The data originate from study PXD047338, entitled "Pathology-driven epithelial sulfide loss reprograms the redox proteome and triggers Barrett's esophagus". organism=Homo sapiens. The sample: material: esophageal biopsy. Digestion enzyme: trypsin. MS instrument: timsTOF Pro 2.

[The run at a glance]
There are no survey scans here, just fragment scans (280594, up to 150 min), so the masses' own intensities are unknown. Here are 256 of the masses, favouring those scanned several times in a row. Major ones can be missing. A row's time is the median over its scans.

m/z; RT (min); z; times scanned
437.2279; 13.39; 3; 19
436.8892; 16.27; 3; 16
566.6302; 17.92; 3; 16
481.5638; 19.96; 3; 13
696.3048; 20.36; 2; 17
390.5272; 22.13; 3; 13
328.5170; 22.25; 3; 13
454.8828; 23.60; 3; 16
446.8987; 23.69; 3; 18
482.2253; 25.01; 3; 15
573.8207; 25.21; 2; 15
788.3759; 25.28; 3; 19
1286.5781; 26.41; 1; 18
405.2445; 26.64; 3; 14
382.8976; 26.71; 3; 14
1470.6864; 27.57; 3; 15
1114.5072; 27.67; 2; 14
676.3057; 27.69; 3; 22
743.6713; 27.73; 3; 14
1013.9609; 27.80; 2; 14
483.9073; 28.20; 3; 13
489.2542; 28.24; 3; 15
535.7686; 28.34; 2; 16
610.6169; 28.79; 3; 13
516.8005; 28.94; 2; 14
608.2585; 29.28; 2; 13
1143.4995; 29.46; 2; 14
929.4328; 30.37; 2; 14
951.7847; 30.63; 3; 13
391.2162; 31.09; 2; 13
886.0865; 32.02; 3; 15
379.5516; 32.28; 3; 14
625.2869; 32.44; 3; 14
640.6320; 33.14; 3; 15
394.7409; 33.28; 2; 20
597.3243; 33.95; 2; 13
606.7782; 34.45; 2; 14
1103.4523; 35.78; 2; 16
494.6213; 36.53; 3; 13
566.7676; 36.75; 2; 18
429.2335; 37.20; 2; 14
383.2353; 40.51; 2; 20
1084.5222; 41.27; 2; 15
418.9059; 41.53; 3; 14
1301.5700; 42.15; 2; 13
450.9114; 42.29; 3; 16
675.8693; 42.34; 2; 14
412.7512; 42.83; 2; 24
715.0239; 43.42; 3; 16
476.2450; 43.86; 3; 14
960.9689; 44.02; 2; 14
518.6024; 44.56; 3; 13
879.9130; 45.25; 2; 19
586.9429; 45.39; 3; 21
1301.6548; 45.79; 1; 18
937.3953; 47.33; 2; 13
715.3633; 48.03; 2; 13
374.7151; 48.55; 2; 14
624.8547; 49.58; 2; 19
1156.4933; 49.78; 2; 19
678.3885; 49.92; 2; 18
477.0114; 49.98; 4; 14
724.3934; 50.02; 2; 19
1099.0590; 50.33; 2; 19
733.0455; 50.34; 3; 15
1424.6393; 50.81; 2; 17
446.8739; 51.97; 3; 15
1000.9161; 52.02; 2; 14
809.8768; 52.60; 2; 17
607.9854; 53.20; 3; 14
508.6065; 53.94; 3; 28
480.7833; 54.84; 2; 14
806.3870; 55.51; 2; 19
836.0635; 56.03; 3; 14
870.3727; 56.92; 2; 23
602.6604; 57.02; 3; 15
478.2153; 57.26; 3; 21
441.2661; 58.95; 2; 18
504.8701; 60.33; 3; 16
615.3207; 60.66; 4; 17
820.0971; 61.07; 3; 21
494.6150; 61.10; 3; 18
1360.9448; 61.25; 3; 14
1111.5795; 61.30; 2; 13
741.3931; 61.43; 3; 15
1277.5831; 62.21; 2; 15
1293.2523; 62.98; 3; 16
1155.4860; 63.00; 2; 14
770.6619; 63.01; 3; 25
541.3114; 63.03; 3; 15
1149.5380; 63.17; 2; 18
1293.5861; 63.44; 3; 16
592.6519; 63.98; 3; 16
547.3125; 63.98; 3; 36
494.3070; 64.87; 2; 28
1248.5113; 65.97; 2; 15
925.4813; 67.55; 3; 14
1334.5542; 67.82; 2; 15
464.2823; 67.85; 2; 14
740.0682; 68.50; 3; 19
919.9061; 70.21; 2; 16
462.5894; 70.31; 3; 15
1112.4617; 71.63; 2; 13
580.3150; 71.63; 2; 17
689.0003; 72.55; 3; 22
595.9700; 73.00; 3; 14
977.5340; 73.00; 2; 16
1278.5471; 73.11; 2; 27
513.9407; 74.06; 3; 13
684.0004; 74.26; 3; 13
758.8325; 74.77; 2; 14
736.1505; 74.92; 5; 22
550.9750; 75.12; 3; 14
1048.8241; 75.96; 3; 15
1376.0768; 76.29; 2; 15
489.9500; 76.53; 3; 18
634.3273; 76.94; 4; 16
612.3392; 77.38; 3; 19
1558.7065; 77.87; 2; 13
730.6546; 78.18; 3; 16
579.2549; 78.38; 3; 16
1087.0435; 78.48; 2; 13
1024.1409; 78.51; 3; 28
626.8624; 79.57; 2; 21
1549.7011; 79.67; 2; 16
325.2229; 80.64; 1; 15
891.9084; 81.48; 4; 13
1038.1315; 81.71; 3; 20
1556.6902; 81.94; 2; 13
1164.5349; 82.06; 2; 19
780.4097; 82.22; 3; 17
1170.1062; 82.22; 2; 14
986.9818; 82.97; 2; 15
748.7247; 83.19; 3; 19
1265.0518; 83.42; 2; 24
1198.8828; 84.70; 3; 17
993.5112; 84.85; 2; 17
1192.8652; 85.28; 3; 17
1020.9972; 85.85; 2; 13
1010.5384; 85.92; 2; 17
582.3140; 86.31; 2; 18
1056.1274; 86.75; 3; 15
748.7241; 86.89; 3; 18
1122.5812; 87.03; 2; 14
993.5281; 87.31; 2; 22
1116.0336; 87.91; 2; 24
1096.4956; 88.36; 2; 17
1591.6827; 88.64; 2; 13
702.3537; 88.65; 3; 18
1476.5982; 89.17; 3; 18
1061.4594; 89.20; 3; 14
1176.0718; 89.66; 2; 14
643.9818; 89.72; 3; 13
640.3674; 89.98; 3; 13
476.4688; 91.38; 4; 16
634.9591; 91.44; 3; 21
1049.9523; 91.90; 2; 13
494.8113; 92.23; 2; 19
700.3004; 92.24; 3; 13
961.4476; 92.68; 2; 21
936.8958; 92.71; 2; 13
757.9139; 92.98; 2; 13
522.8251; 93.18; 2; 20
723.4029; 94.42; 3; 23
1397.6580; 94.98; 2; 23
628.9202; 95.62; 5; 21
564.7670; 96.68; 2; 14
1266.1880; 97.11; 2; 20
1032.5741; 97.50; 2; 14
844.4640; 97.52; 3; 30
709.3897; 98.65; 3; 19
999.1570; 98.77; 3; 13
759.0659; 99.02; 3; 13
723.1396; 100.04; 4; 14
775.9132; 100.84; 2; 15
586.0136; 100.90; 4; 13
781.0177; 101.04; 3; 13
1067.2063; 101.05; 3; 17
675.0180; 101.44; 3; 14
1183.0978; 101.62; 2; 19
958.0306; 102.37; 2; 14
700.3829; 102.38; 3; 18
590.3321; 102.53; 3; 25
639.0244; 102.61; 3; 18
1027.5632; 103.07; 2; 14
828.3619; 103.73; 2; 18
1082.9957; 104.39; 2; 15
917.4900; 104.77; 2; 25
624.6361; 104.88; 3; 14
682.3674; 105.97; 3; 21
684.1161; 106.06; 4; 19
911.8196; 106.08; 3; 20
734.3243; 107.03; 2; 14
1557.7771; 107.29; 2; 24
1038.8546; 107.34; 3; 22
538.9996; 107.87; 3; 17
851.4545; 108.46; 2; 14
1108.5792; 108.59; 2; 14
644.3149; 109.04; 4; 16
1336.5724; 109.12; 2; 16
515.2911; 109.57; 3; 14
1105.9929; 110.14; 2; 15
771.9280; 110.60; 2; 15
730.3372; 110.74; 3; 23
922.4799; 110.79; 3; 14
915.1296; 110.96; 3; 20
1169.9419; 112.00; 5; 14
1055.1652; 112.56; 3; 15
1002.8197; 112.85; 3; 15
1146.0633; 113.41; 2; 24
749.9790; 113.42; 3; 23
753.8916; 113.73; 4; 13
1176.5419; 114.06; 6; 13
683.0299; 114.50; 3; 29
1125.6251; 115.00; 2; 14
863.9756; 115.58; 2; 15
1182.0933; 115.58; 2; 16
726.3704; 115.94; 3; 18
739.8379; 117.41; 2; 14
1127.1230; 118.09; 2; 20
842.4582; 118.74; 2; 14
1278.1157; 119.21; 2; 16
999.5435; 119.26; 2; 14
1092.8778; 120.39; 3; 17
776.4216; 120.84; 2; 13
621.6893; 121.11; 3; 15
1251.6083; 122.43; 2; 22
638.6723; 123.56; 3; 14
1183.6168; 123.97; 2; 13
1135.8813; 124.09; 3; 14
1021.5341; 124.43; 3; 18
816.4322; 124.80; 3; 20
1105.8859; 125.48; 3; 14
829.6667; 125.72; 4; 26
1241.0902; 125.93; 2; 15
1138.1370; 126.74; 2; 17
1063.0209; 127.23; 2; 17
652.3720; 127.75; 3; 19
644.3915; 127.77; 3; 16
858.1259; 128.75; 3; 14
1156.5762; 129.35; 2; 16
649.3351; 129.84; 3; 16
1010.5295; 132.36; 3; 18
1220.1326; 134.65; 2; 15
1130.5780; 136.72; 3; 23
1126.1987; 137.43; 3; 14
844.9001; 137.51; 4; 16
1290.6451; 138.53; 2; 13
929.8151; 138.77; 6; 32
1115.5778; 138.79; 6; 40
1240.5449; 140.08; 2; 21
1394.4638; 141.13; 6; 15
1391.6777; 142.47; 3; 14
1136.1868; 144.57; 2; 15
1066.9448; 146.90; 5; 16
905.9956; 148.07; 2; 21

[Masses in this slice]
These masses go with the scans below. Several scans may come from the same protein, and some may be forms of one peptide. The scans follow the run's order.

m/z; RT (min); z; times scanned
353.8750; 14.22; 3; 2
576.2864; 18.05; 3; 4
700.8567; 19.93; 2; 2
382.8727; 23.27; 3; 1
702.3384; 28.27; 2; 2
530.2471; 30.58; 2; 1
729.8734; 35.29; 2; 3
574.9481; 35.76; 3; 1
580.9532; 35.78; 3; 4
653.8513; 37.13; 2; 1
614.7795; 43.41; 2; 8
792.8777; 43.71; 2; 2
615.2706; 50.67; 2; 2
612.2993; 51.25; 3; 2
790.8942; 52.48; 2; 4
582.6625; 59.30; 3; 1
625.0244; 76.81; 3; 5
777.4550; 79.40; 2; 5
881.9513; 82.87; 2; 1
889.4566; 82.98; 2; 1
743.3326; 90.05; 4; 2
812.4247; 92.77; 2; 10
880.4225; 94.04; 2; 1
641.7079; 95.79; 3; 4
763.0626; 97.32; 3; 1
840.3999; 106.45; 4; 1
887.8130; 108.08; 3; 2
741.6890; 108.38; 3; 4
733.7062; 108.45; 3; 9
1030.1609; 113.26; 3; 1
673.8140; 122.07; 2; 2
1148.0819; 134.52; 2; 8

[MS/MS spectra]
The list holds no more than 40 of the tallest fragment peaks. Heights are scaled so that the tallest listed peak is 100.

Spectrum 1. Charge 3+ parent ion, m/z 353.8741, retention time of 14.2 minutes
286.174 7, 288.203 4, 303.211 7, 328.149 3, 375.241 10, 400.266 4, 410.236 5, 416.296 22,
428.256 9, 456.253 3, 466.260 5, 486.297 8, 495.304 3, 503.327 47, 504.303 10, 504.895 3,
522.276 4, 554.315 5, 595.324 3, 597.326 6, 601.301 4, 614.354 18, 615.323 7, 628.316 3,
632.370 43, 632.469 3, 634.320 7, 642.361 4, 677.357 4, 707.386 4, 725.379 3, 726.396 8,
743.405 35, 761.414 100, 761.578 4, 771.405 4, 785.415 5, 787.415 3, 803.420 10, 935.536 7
Best match: KGIEESLRK
P(correct): 99%
Source protein: Hydroxyacyl-coenzyme A dehydrogenase, mitochondrial (HADH, Q16836)
Explained peaks: 303.211 y2, 416.296 y3, 503.327 y4, 632.370 y5, 761.414 y6, 466.260 y8(2+), 428.256 b4, 486.297 y4-NH3, 614.354 y5-H2O, 743.405 y6-H2O, 410.236 b4-H2O

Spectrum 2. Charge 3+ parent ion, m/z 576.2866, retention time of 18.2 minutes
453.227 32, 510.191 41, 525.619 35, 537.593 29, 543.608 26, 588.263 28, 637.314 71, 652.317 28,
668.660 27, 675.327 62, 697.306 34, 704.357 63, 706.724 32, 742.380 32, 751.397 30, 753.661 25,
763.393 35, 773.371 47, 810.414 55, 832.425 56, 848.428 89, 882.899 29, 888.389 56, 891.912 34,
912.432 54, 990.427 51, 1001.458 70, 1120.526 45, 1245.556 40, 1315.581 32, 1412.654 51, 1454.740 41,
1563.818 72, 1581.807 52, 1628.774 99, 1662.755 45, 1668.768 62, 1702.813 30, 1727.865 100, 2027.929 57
Best match: VSKNEEKPVQM(+15.99)M(+15.99)FK
P(correct): 60%
Source protein: Serpin B6 (SERPINB6, P35237), if the peptide is right
Explained peaks: 588.263 y4, 912.432 y7, 1412.654 y11, 652.317 y5-CH4SO, 848.428 y7-CH4SO

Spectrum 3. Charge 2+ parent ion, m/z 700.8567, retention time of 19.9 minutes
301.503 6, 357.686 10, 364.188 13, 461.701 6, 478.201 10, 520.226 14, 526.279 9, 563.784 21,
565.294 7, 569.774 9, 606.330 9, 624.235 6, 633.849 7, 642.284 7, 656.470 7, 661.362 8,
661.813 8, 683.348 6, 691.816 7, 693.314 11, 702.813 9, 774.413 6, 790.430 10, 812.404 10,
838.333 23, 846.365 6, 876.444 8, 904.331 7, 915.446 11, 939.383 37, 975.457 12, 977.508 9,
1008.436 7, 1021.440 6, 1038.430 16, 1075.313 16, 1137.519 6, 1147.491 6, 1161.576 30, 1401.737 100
Best match: (-17.03)-QKPSTSQSQGLTR
P(correct): 90%
Source protein: Abscission/NoCut checkpoint regulator (ZFYVE19, Q96K21)
Explained peaks: 661.362 y6, 876.444 y8, 977.508 y9, 1161.576 y11
Likely interfering peptide: TYVVTGNM(+15.99)GSNDK [z=2] - 364.188 b3, 838.333 y8, 939.383 y9, 1137.519 y11

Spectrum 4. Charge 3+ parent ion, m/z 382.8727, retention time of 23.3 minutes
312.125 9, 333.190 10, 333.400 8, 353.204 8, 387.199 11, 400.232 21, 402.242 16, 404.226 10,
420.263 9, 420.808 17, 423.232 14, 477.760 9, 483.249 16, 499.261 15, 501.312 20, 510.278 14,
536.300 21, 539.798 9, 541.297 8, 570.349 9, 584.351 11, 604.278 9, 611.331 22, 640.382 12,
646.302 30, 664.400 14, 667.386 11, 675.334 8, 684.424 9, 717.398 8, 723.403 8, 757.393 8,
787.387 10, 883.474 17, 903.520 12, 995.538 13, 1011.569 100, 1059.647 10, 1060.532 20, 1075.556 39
Best match: AGDRVM(+15.99)VLNR
P(correct): 99%
Source protein: Synaptic vesicle membrane protein VAT-1 homolog (VAT1, Q99536)
Explained peaks: 402.242 y3, 501.312 y4, 903.520 y7, 1075.556 y9, 499.261 b5, 646.302 b6, 584.351 y5-CH4SO, 1011.569 y9-CH4SO

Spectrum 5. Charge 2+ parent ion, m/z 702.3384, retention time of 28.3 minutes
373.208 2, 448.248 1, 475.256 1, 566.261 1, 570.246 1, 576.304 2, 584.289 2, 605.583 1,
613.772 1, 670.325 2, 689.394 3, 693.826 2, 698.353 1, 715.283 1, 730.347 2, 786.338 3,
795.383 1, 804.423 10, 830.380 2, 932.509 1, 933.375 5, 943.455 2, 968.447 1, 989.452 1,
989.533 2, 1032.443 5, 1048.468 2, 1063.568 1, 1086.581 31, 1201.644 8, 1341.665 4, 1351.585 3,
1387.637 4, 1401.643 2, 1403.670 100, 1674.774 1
Best match: SDDPGKDLTSVNR
P(correct): 99%
Source protein: Spectrin beta chain, erythrocytic (SPTB, P11277)
Explained peaks: 475.256 y4, 576.304 y5, 689.394 y6, 804.423 y7, 932.509 y8, 989.533 y9, 1086.581 y10, 715.283 b7, 693.826 precursor-NH3(2+), 1403.670 precursor

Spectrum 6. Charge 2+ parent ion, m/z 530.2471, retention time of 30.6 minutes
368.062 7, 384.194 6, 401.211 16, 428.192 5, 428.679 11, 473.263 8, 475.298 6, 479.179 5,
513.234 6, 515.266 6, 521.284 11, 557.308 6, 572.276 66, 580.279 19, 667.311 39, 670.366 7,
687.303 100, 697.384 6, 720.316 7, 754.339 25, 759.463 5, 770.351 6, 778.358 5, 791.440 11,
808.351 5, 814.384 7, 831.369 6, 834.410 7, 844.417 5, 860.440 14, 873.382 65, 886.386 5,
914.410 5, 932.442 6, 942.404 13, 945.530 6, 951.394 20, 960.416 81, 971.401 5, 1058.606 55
Best match: VSWDGNPER
P(correct): 99%
Source protein: Myelin protein zero-like protein 2 (MPZL2, O60487)
Explained peaks: 401.211 y3, 572.276 y5, 687.303 y6, 873.382 y7, 960.416 y8, 428.192 y7-H2O(2+), 428.679 y7-NH3(2+), 942.404 y8-H2O

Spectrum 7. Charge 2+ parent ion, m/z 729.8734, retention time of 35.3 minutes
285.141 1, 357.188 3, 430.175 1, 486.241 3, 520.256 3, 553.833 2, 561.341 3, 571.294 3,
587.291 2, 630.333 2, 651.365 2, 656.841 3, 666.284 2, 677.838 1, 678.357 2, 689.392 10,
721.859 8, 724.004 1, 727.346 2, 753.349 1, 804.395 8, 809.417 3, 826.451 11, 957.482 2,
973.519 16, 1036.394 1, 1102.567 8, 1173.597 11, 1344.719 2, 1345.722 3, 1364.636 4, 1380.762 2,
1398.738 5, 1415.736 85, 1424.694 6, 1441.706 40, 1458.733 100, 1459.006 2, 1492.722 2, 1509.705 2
Best match: NK(+43.01)AEFHQSVISR
P(correct): 85%
Source protein: Desmoglein-3 (DSG3, P32926)
Explained peaks: 561.341 y5, 689.392 y6, 826.451 y7, 973.519 y8, 1102.567 y9, 1173.597 y10, 357.188 b3, 809.417 y7-NH3

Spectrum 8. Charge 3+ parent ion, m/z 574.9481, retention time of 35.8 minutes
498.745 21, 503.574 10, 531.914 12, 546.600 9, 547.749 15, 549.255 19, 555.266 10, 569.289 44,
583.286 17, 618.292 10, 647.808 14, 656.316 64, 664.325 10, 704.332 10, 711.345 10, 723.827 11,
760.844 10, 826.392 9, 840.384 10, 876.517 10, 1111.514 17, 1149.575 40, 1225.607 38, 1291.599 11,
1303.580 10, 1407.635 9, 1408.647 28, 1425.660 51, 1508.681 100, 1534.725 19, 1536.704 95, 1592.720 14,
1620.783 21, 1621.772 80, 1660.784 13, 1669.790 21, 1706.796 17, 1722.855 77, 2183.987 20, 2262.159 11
Best match: no reliable match

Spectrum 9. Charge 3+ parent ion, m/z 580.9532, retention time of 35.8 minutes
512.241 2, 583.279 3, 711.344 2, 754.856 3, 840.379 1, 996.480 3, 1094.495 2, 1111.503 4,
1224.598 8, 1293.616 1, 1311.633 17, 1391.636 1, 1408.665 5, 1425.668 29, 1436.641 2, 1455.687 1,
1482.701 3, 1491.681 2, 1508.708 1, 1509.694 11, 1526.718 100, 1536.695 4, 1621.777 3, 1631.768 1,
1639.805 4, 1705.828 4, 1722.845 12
Best match: TLTNSLDREQASSYR
P(correct): 99%
Source protein: Desmoglein-3 (DSG3, P32926)
Explained peaks: 512.241 y4, 583.279 y5, 711.344 y6, 840.379 y7, 996.480 y8, 1111.503 y9, 1224.598 y10, 1311.633 y11, 1425.668 y12, 1526.718 y13, 1639.805 y14, 1094.495 y9-NH3, 1293.616 y11-H2O, 1408.665 y12-NH3, 1508.708 y13-H2O, 1509.694 y13-NH3, 754.856 y13-H2O(2+), 1621.777 y14-H2O

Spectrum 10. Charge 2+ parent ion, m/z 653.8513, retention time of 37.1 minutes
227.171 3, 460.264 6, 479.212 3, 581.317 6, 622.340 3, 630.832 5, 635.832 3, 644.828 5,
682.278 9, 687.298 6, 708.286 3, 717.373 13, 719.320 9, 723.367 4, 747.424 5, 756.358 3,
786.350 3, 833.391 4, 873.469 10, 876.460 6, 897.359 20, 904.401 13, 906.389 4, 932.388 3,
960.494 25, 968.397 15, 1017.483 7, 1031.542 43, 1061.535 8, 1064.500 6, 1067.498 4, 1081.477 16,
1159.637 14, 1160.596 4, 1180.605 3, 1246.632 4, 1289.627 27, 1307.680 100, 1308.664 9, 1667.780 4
Best match: FKASGVEGADVVK
P(correct): 99%
Source protein: Hexokinase-1 (HK1, P19367)
Explained peaks: 717.373 y7, 873.469 y9, 960.494 y10, 1031.542 y11, 1159.637 y12, 1061.535 b11, 1160.596 b12

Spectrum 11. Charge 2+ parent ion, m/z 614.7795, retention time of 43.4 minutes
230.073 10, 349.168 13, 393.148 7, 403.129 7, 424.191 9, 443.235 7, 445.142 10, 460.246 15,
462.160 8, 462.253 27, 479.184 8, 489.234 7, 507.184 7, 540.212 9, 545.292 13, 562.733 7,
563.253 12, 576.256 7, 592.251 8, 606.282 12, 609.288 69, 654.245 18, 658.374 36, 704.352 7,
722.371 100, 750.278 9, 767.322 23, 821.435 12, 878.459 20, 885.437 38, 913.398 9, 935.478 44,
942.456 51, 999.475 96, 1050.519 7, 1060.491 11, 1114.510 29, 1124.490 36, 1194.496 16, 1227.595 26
Best match: NDGGYLM(+15.99)IDSK
P(correct): 99%
Source protein: Desmoglein-3 (DSG3, P32926)
Explained peaks: 349.168 y3, 462.253 y4, 609.288 y5, 722.371 y6, 885.437 y7, 942.456 y8, 999.475 y9, 1114.510 y10, 230.073 b2, 507.184 b5, 545.292 y5-CH4SO, 592.251 y5-NH3, 658.374 y6-CH4SO, 704.352 y6-H2O, 821.435 y7-CH4SO, 878.459 y8-CH4SO, 935.478 y9-CH4SO, 750.278 b7-NH3, 479.184 a5, 424.191 YLM(+15.99) internal, 489.234 LM(+15.99)ID internal

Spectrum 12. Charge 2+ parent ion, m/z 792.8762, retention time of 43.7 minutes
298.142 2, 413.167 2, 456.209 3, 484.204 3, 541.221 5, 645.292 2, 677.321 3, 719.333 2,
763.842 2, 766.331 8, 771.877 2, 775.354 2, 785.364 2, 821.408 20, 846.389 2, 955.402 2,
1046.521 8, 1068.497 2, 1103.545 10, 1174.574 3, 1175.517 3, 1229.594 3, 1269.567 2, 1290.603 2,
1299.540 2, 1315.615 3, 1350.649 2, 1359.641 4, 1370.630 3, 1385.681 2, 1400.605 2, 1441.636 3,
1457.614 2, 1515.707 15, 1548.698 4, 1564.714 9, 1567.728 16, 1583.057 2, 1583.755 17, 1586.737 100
Compared with scan 9, this peptide measures about 156.10 Da lighter. Shifted by that mass: scan 9's y9 to 955.402 (y8 here), y10 to 1068.497 (y9 here), y12 to 1269.567 (y11 here), y13 to 1370.630 (y12 here).
Best match: TLTNSLDREQASSY
P(correct): 80%
Source protein: Desmoglein-3 (DSG3, P32926), if the peptide is right
Explained peaks: 955.402 y8, 1068.497 y9, 1269.567 y11, 1370.630 y12, 1229.594 b11, 1385.681 b13-H2O

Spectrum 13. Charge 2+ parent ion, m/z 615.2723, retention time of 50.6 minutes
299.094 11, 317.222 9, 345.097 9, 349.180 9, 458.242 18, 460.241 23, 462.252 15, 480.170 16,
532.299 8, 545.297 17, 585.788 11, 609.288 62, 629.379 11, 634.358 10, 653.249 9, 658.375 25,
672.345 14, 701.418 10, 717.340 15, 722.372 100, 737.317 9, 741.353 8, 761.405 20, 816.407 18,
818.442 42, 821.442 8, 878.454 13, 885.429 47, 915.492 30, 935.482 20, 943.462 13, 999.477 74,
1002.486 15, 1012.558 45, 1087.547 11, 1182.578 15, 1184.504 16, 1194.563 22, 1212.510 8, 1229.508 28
Compared with scan 11, the neutral mass is about 0.99 Da heavier. Shared peaks include that scan's y4, y5, y6, y7 and y9.
Best match: N(+0.98)DGGYLM(+15.99)IDSK
P(correct): 85%
Not ruled out: NDGGYLM(+15.99)IDSK with an M+1 precursor, probability 10%
Either deamidation, or the instrument picked a heavier isotope.
Source protein: Desmoglein-3 (DSG3, P32926)
Explained peaks (top candidate): 462.252 y4, 609.288 y5, 722.372 y6, 885.429 y7, 999.477 y9, 658.375 y6-CH4SO, 878.454 y8-CH4SO, 935.482 y9-CH4SO

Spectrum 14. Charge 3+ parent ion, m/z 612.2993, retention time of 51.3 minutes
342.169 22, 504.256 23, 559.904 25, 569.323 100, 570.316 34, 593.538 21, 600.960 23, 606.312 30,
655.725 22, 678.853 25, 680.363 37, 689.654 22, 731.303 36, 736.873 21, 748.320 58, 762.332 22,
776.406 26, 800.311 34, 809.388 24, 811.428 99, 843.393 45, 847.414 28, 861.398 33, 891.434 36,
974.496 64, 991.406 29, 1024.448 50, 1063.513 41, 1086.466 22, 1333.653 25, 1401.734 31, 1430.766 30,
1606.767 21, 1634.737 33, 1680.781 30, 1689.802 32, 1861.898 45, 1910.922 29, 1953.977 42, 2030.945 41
Best match: EKDIM(+15.99)DLYNQPEPVK
P(correct): 90%
Source protein: Interleukin-36 alpha (IL36A, Q9UHA7)
Explained peaks: 569.323 y5, 811.428 y7, 974.496 y8, 748.320 b6, 861.398 b7, 1024.448 b8, 680.363 y6-NH3, 731.303 b6-NH3, 843.393 b7-H2O

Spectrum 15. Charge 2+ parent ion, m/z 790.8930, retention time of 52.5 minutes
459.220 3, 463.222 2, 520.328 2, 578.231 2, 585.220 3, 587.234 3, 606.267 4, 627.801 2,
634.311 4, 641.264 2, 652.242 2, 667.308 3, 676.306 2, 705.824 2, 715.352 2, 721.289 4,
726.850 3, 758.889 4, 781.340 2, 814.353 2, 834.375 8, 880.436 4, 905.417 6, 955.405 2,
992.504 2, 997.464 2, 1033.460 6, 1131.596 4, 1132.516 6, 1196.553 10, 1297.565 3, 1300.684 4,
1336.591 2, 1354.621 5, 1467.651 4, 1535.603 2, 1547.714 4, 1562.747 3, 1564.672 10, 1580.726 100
Best match: ILGTYQAIDEDTNK
P(correct): 99%
Source protein: Desmoglein-3 (DSG3, P32926)
Explained peaks: 606.267 y5, 721.289 y6, 834.375 y7, 905.417 y8, 1033.460 y9, 1196.553 y10, 1297.565 y11, 1354.621 y12, 459.220 y4-H2O, 1336.591 y12-H2O

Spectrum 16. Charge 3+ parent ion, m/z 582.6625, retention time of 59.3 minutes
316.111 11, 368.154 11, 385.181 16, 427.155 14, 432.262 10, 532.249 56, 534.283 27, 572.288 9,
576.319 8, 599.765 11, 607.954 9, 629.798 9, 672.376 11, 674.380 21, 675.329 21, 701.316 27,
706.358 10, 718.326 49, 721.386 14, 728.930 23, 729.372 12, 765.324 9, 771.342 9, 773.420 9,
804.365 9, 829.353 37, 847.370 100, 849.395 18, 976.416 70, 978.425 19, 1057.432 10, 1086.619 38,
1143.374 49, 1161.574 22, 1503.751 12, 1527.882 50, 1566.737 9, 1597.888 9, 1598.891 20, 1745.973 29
Best match: FAALEKPTTLELKER
P(correct): 99%
Source protein: Spectrin beta chain, erythrocytic (SPTB, P11277)
Explained peaks: 432.262 y3, 674.380 y5, 1086.619 y9, 672.376 y11(2+), 728.930 y12(2+), 1527.882 y13, 1598.891 y14

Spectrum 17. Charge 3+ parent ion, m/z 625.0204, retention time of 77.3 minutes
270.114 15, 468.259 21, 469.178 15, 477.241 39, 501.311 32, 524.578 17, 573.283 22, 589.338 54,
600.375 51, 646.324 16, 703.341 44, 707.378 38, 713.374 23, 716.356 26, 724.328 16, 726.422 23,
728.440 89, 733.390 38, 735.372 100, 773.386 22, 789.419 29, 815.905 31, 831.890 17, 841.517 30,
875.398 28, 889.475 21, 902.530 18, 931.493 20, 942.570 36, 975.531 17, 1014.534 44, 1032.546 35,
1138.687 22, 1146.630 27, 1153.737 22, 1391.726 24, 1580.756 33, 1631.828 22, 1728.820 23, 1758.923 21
Best match: YRVQSTPVTIQVINVR
P(correct): 90%
Source protein: Desmoglein-3 (DSG3, P32926)
Explained peaks: 501.311 y4, 600.375 y5, 728.440 y6, 841.517 y7, 942.570 y8, 1138.687 y10, 735.372 b6, 931.493 b8, 1032.546 b9, 1014.534 b9-H2O, 707.378 a6

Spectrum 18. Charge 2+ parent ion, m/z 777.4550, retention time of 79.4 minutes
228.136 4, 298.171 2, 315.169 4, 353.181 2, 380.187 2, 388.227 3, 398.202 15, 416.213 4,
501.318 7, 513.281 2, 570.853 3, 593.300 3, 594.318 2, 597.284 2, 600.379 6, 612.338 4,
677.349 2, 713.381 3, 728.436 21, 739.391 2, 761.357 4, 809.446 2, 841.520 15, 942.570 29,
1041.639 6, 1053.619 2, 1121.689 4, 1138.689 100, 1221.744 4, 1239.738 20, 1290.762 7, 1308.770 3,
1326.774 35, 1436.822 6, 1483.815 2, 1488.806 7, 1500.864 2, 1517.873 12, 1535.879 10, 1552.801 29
Compared with scan 17, this peptide measures about 319.14 Da lighter. Recurring here: scan 17's y4, y5, y6, y7, y8 and y10. Shifted by that mass: that scan's b8 to 612.338 (b6 here).
Best match: VQSTPVTIQVINVR
P(correct): 99%
Source protein: Desmoglein-3 (DSG3, P32926)
Explained peaks: 388.227 y3, 501.318 y4, 600.379 y5, 728.436 y6, 841.520 y7, 942.570 y8, 1041.639 y9, 1138.689 y10, 1239.738 y11, 1326.774 y12, 228.136 b2, 315.169 b3, 416.213 b4, 612.338 b6, 713.381 b7, 1121.689 y10-NH3, 1221.744 y11-H2O, 1308.770 y12-H2O, 1436.822 y13-H2O, 398.202 b4-H2O, 594.318 b6-H2O, 809.446 b8-NH3

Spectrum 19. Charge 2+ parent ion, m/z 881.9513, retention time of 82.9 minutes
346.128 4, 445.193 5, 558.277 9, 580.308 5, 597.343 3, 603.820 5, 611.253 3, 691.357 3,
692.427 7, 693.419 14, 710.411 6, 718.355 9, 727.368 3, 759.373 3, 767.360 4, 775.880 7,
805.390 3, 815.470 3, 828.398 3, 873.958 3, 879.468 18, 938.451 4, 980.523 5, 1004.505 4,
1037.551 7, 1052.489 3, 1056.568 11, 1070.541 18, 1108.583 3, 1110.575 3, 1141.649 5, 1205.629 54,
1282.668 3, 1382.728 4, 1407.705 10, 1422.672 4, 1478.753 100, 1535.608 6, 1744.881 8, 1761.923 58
Best match: IVSQ(+0.98)EPAGTPM(+15.99)FLLSR
P(correct): 85%
Source protein: Desmoglein-3 (DSG3, P32926)
Explained peaks: 879.468 y7, 980.523 y8, 1037.551 y9, 1108.583 y10, 1205.629 y11, 775.880 y14(2+), 558.277 b5, 767.360 y14-NH3(2+), 445.193 VSQ(+0.98)E internal

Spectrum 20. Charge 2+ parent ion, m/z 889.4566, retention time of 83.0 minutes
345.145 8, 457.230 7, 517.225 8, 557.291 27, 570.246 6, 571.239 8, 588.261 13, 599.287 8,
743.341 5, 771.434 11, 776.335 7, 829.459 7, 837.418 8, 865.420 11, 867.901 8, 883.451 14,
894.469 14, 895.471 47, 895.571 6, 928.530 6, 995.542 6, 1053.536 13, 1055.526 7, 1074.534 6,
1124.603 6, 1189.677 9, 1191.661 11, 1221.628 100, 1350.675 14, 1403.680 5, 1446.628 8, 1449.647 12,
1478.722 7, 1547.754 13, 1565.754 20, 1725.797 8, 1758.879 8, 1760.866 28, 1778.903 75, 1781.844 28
Best match: IVSQEPAGTPM(+31.99)FLLSR
P(correct): 35%
Source protein: Desmoglein-3 (DSG3, P32926), if the peptide is right
Explained peaks: 895.471 y7, 1053.536 y9, 1221.628 y11, 1350.675 y12, 1478.722 y13, 1565.754 y14, 557.291 b5, 883.451 b9, 1403.680 b13, 1547.754 y14-H2O

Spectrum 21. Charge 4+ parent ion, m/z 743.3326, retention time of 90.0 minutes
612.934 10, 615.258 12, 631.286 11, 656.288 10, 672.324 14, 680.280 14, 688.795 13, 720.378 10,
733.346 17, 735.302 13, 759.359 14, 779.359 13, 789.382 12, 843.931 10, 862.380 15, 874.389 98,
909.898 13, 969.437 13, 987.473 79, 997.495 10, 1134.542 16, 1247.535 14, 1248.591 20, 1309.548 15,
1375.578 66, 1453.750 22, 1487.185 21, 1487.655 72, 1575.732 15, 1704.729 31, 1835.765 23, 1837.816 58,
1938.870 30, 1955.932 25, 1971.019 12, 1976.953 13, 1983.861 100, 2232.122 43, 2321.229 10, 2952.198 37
Best match: HSTGGTNKDYADGAISM(+15.99)NFLDSYFSQK
P(correct): 90%
Source protein: Desmoglein-3 (DSG3, P32926)
Explained peaks: 672.324 y5, 759.359 y6, 874.389 y7, 987.473 y8, 1134.542 y9, 1248.591 y10, 1247.535 b12, 1375.578 b14, 1575.732 b16, 612.934 b18(3+), 1983.861 b19, 789.382 y13-H2O(2+), 615.258 b12-H2O(2+), 779.359 b16-H2O(2+), 1704.729 b17-H2O, 909.898 b18-H2O(2+)

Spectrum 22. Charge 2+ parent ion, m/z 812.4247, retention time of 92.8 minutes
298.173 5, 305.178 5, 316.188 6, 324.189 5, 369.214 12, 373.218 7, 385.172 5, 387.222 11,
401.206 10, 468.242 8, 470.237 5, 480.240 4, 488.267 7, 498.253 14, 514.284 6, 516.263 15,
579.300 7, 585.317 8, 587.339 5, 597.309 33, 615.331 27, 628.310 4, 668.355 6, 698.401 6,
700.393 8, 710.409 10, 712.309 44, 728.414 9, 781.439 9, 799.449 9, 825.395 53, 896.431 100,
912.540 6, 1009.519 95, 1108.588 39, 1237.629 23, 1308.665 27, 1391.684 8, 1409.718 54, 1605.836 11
Best match: TITAEVLAIDEYTGK
P(correct): 99%
Source protein: Desmoglein-3 (DSG3, P32926)
Explained peaks: 305.178 y3, 468.242 y4, 712.309 y6, 825.395 y7, 896.431 y8, 1009.519 y9, 1108.588 y10, 1237.629 y11, 1308.665 y12, 1409.718 y13, 316.188 b3, 387.222 b4, 516.263 b5, 615.331 b6, 728.414 b7, 799.449 b8, 912.540 b9, 1391.684 y13-H2O, 298.173 b3-H2O, 369.214 b4-H2O, 498.253 b5-H2O, 710.409 b7-H2O, 781.439 b8-H2O, 488.267 a5, 587.339 a6

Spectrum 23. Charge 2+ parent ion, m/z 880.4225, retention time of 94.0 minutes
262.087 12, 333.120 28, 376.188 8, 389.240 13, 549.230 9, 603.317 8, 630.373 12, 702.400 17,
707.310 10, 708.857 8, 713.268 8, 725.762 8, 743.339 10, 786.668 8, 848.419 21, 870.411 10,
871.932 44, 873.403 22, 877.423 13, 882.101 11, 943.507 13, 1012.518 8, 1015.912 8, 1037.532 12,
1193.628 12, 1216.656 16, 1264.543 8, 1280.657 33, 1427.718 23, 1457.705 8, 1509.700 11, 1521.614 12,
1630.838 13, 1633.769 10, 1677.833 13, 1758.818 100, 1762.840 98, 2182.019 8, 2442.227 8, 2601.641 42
Best match: M(+15.99)NAFSGVM(+31.99)MLQLLEK
P(correct): 45%
Not ruled out: M(+15.99)NAFSGVMM(+31.99)LQLLEK, probability 40%
The doubt is over which residue is modified.
Source protein: Ethylmalonyl-CoA decarboxylase (ECHDC1, Q9NTX5)
Explained peaks (top candidate): 389.240 y3, 630.373 y5, 1037.532 y8, 1193.628 y10, 1280.657 y11, 1427.718 y12, 262.087 b2, 333.120 b3, 848.419 precursor-CH4SO(2+)

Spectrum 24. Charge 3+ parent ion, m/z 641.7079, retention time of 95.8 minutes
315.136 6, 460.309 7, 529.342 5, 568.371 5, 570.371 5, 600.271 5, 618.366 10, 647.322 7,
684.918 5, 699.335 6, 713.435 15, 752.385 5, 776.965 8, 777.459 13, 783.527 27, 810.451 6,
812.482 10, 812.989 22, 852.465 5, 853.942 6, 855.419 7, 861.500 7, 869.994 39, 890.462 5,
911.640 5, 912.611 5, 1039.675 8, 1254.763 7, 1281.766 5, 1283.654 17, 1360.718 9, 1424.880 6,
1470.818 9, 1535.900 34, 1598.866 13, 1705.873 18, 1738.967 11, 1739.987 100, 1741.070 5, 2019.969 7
Best match: ALN(+0.98)AQGLDVEKPLILTVK
P(correct): 60%
Not ruled out: ALNAQ(+0.98)GLDVEKPLILTVK, probability 15%
The doubt is over which residue is modified.
Source protein: Desmoglein-3 (DSG3, P32926), if the peptide is right
Explained peaks (top candidate): 460.309 y4, 783.527 y7, 570.371 y10(2+), 1254.763 y11, 1424.880 y13, 776.965 y14(2+), 812.482 y15(2+), 1738.967 y16, 869.994 y16(2+), 1535.900 y14-NH3

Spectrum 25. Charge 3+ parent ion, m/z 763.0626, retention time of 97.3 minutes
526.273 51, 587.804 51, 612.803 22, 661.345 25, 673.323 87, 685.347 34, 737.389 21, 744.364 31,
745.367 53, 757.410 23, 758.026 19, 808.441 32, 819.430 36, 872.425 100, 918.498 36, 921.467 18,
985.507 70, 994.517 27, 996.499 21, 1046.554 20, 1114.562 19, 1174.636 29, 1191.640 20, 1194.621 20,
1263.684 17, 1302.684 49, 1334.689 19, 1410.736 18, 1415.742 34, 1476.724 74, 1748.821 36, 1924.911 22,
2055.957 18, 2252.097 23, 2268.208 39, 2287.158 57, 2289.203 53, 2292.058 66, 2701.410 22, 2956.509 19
Best match: KFANSLTGVQQQLQAFSTYR
P(correct): 90%
Source protein: Spectrin beta chain, erythrocytic (SPTB, P11277)
Explained peaks: 673.323 y5, 744.364 y6, 872.425 y7, 985.507 y8, 685.347 y11(2+), 819.430 b8, 918.498 b9, 1046.554 b10, 1174.636 b11, 587.804 b11(2+), 1302.684 b12, 1415.742 b13, 612.803 y10-NH3(2+), 2287.158 precursor

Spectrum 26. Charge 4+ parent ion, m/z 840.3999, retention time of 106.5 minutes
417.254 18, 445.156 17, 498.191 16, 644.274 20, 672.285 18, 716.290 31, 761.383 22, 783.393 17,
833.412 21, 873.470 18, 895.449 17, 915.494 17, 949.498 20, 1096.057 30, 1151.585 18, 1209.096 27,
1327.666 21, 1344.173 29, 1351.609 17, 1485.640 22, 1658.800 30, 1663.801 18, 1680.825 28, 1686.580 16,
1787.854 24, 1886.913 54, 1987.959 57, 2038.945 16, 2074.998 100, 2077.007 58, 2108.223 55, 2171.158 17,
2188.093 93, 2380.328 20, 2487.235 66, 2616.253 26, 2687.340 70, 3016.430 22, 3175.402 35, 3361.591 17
Best match: GAVDDDVAEADIISTVEFNHSGELLATGDKGGR
P(correct): 90%
Source protein: Serine/threonine-protein phosphatase 2A 55 kDa regulatory subunit B alpha isoform (PPP2R2A, P63151)
Explained peaks: 417.254 y4, 761.383 y8, 1658.800 y16, 1787.854 y17, 1886.913 y18, 1987.959 y19, 2074.998 y20, 2188.093 y21, 2487.235 y24, 2616.253 y25, 2687.340 y26, 1344.173 y26(2+), 3016.430 y29, 672.285 b7, 445.156 VDDD internal

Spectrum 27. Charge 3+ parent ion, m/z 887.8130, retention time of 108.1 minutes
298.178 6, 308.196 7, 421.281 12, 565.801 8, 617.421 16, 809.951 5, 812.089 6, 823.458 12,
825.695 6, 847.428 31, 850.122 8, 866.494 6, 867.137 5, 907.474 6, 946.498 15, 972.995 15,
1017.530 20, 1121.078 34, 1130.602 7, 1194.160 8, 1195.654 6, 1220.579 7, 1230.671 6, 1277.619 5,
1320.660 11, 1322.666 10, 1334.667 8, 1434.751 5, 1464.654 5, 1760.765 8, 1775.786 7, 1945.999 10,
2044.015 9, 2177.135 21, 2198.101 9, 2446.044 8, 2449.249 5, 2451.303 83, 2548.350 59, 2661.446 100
Best match: LPPLPVTPGM(+15.99)EGAGVVIAVGEGVSDRK
P(correct): 90%
Source protein: Synaptic vesicle membrane protein VAT-1 homolog (VAT1, Q99536)
Explained peaks: 847.428 y8, 946.498 y9, 1017.530 y10, 1130.602 y11, 565.801 y11(2+), 1121.078 y23(2+), 2451.303 y25, 2548.350 y26, 850.122 y26(3+), 308.196 b3, 421.281 b4, 298.178 PVT internal

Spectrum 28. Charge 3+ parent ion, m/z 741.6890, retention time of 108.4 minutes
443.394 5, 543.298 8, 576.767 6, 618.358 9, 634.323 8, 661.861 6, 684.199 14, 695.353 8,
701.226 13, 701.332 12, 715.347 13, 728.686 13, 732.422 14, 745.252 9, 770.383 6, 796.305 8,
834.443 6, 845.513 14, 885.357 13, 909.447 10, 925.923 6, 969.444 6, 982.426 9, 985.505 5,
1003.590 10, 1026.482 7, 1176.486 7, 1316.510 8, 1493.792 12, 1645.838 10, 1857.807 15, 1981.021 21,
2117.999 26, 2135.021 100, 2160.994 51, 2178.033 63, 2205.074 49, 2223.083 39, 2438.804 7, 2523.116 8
Best match: KLVDYILGTYQAIDEDTNK and an aluminium ion in place of three protons (+23.958 Da), position not fixed by the fragments
P(correct): 40%
Source protein: Desmoglein-3 (DSG3, P32926), if the peptide is right
Explained peaks: 745.252 y6, 732.422 b6, 845.513 b7, 1003.590 b9, 2223.083 precursor

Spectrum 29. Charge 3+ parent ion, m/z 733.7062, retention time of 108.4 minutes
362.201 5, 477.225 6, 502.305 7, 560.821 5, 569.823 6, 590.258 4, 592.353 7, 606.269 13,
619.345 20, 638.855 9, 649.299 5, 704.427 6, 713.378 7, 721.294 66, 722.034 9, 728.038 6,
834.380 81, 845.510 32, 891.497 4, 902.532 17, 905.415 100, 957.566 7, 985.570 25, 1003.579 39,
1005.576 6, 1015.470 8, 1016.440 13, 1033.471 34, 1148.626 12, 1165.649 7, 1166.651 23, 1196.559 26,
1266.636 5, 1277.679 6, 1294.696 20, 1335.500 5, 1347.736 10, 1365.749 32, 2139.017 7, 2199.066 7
Relative to scan 15, the neutral mass is about 618.33 Da heavier. Recurring here: scan 15's y5, y6, y7, y8, y9 and y10.
Best match: KLVDYILGTYQAIDEDTNK
P(correct): 99%
Source protein: Desmoglein-3 (DSG3, P32926)
Explained peaks: 362.201 y3, 477.225 y4, 606.269 y5, 721.294 y6, 834.380 y7, 905.415 y8, 1033.471 y9, 1196.559 y10, 649.299 y11(2+), 619.345 b5, 845.510 b7, 902.532 b8, 1003.579 b9, 1166.651 b10, 1294.696 b11, 1365.749 b12, 1015.470 y9-H2O, 1016.440 y9-NH3, 590.258 y10-NH3(2+), 985.570 b9-H2O, 1148.626 b10-H2O, 1277.679 b11-NH3, 638.855 b11-H2O(2+), 1347.736 b12-H2O, 728.038 precursor-NH3(3+)

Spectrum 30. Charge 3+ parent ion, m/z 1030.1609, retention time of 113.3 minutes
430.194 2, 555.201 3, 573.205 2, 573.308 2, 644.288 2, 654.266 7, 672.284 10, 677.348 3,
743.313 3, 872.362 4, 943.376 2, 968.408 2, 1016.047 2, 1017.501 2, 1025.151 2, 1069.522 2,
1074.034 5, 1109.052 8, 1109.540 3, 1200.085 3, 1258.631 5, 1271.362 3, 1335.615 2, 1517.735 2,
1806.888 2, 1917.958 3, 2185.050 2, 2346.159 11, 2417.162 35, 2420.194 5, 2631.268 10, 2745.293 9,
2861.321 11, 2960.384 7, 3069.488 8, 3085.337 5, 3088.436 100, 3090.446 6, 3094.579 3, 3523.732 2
Relative to scan 26, the neutral mass is about 270.11 Da lighter. Shared peaks include that scan's b7. Shifted by that mass: that scan's y17 to 1517.735 (y14 here), y21 to 1917.958 (y18 here), y25 to 2346.159 (y22 here).
Best match: GAVDDDVAEADIISTVEFNHSGELLATGDK
P(correct): 90%
Source protein: Serine/threonine-protein phosphatase 2A 55 kDa regulatory subunit B alpha isoform (PPP2R2A, P63151)
Explained peaks: 1517.735 y14, 1917.958 y18, 1109.052 y21(2+), 2346.159 y22, 2417.162 y23, 1258.631 y24(2+), 2631.268 y25, 2861.321 y27, 2960.384 y28, 573.205 b6, 672.284 b7, 743.313 b8, 872.362 b9, 1109.540 y11-H2O, 1200.085 y23-H2O(2+), 555.201 b6-H2O, 654.266 b7-H2O, 644.288 a7, 3088.436 precursor

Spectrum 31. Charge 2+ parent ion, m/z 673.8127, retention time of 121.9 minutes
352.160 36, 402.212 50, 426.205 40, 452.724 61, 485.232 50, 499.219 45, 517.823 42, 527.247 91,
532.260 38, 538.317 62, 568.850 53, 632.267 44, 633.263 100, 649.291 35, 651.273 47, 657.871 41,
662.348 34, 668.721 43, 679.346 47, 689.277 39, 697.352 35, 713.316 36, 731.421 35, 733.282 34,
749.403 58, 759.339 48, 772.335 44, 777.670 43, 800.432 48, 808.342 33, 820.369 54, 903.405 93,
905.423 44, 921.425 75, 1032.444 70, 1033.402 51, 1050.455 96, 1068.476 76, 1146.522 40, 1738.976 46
Best match: ANTTDFGLTM(+15.99)LF
P(correct): 90%
Source protein: Interleukin-36 alpha (IL36A, Q9UHA7)
Explained peaks: 426.205 y3, 527.247 y4, 697.352 y6, 820.369 b8, 921.425 b9, 1068.476 b10, 679.346 y6-H2O, 632.267 b6-H2O, 633.263 b6-NH3, 689.277 b7-H2O, 903.405 b9-H2O, 1050.455 b10-H2O

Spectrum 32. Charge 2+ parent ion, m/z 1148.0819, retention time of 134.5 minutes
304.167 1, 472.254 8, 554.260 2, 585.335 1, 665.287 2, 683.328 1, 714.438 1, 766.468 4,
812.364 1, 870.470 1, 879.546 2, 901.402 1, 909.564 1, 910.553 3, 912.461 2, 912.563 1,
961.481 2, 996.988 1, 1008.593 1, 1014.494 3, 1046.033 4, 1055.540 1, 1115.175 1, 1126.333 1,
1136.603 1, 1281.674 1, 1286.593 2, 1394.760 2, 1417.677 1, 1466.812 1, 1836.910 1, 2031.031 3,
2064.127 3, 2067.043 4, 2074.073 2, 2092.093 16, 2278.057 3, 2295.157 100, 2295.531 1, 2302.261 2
Best match: YTGPYTFALEDQPVKLPAVW
P(correct): 90%
Source protein: Desmoglein-3 (DSG3, P32926)
Explained peaks: 304.167 y2, 472.254 y4, 585.335 y5, 909.564 y8, 1281.674 y11, 1394.760 y12, 2031.031 y18, 901.402 b8, 1014.494 b9, 912.461 b16(2+), 1046.033 b19(2+), 665.287 b6-H2O, 812.364 b7-H2O, 2074.073 b19-NH3, 2295.157 precursor

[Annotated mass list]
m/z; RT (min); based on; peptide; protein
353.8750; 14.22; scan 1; KGIEESLRK; HADH
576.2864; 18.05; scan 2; VSKNEEKPVQM(+15.99)M(+15.99)FK (uncertain); SERPINB6, if the peptide is right
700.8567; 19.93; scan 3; (-17.03)-QKPSTSQSQGLTR; ZFYVE19
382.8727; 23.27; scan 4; AGDRVM(+15.99)VLNR; VAT1
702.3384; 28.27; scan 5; SDDPGKDLTSVNR; SPTB
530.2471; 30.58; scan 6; VSWDGNPER; MPZL2
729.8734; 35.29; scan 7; NK(+43.01)AEFHQSVISR; DSG3
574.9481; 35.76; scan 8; unassigned; -
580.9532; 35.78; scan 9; TLTNSLDREQASSYR; DSG3
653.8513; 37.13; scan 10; FKASGVEGADVVK; HK1
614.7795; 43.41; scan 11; NDGGYLM(+15.99)IDSK; DSG3
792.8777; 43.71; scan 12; TLTNSLDREQASSY (uncertain); DSG3, if the peptide is right
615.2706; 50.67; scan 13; N(+0.98)DGGYLM(+15.99)IDSK; DSG3
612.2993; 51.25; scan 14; EKDIM(+15.99)DLYNQPEPVK; IL36A
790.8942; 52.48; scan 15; ILGTYQAIDEDTNK; DSG3
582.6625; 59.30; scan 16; FAALEKPTTLELKER; SPTB
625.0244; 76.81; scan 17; YRVQSTPVTIQVINVR; DSG3
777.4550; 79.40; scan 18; VQSTPVTIQVINVR; DSG3
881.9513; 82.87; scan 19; IVSQ(+0.98)EPAGTPM(+15.99)FLLSR; DSG3
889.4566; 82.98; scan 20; IVSQEPAGTPM(+31.99)FLLSR (only a guess); DSG3, if the peptide is right
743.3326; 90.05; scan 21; HSTGGTNKDYADGAISM(+15.99)NFLDSYFSQK; DSG3
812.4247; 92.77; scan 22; TITAEVLAIDEYTGK; DSG3
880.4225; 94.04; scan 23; M(+15.99)NAFSGVM(+31.99)MLQLLEK (site uncertain); ECHDC1
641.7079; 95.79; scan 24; ALN(+0.98)AQGLDVEKPLILTVK (uncertain); DSG3, if the peptide is right
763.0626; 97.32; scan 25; KFANSLTGVQQQLQAFSTYR; SPTB
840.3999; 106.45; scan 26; GAVDDDVAEADIISTVEFNHSGELLATGDKGGR; PPP2R2A
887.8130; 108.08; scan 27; LPPLPVTPGM(+15.99)EGAGVVIAVGEGVSDRK; VAT1
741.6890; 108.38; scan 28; KLVDYILGTYQAIDEDTNK with an aluminium ion in place of three protons (+23.958 Da); the site is not settled (only a guess); DSG3, if the peptide is right
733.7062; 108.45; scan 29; KLVDYILGTYQAIDEDTNK; DSG3
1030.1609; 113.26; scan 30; GAVDDDVAEADIISTVEFNHSGELLATGDK; PPP2R2A
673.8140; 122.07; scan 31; ANTTDFGLTM(+15.99)LF; IL36A
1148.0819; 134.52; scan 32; YTGPYTFALEDQPVKLPAVW; DSG3

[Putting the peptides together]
- Scans 4 and 27: 2 peptides of Synaptic vesicle membrane protein VAT-1 homolog (VAT1, Q99536). These scans cover residues 103-139 of its 393 residues.
- Scans 5, 16 and 25: 3 peptides of Spectrin beta chain, erythrocytic (SPTB, P11277). These scans cover residues 329-348, 1404-1416 and 2065-2079 of its 2137 residues.
- Scans 7, 9, 11, 13, 15, 17, 18, 19, 21, 22, 29 and 32: 11 peptides of Desmoglein-3 (DSG3, P32926). These scans cover residues 198-213, 220-234, 351-378, 400-418, 430-440, 461-475, 520-539 and 770-796 of its 999 residues. Scans 12, 20, 24 and 28 may belong here too.
- Scans 14 and 31: 2 peptides of Interleukin-36 alpha (IL36A, Q9UHA7). These scans cover residues 89-103 and 147-158 of its 158 residues.
- Scans 26 and 30: 2 peptides of Serine/threonine-protein phosphatase 2A 55 kDa regulatory subunit B alpha isoform (PPP2R2A, P63151). These scans cover residues 19-51 of its 447 residues.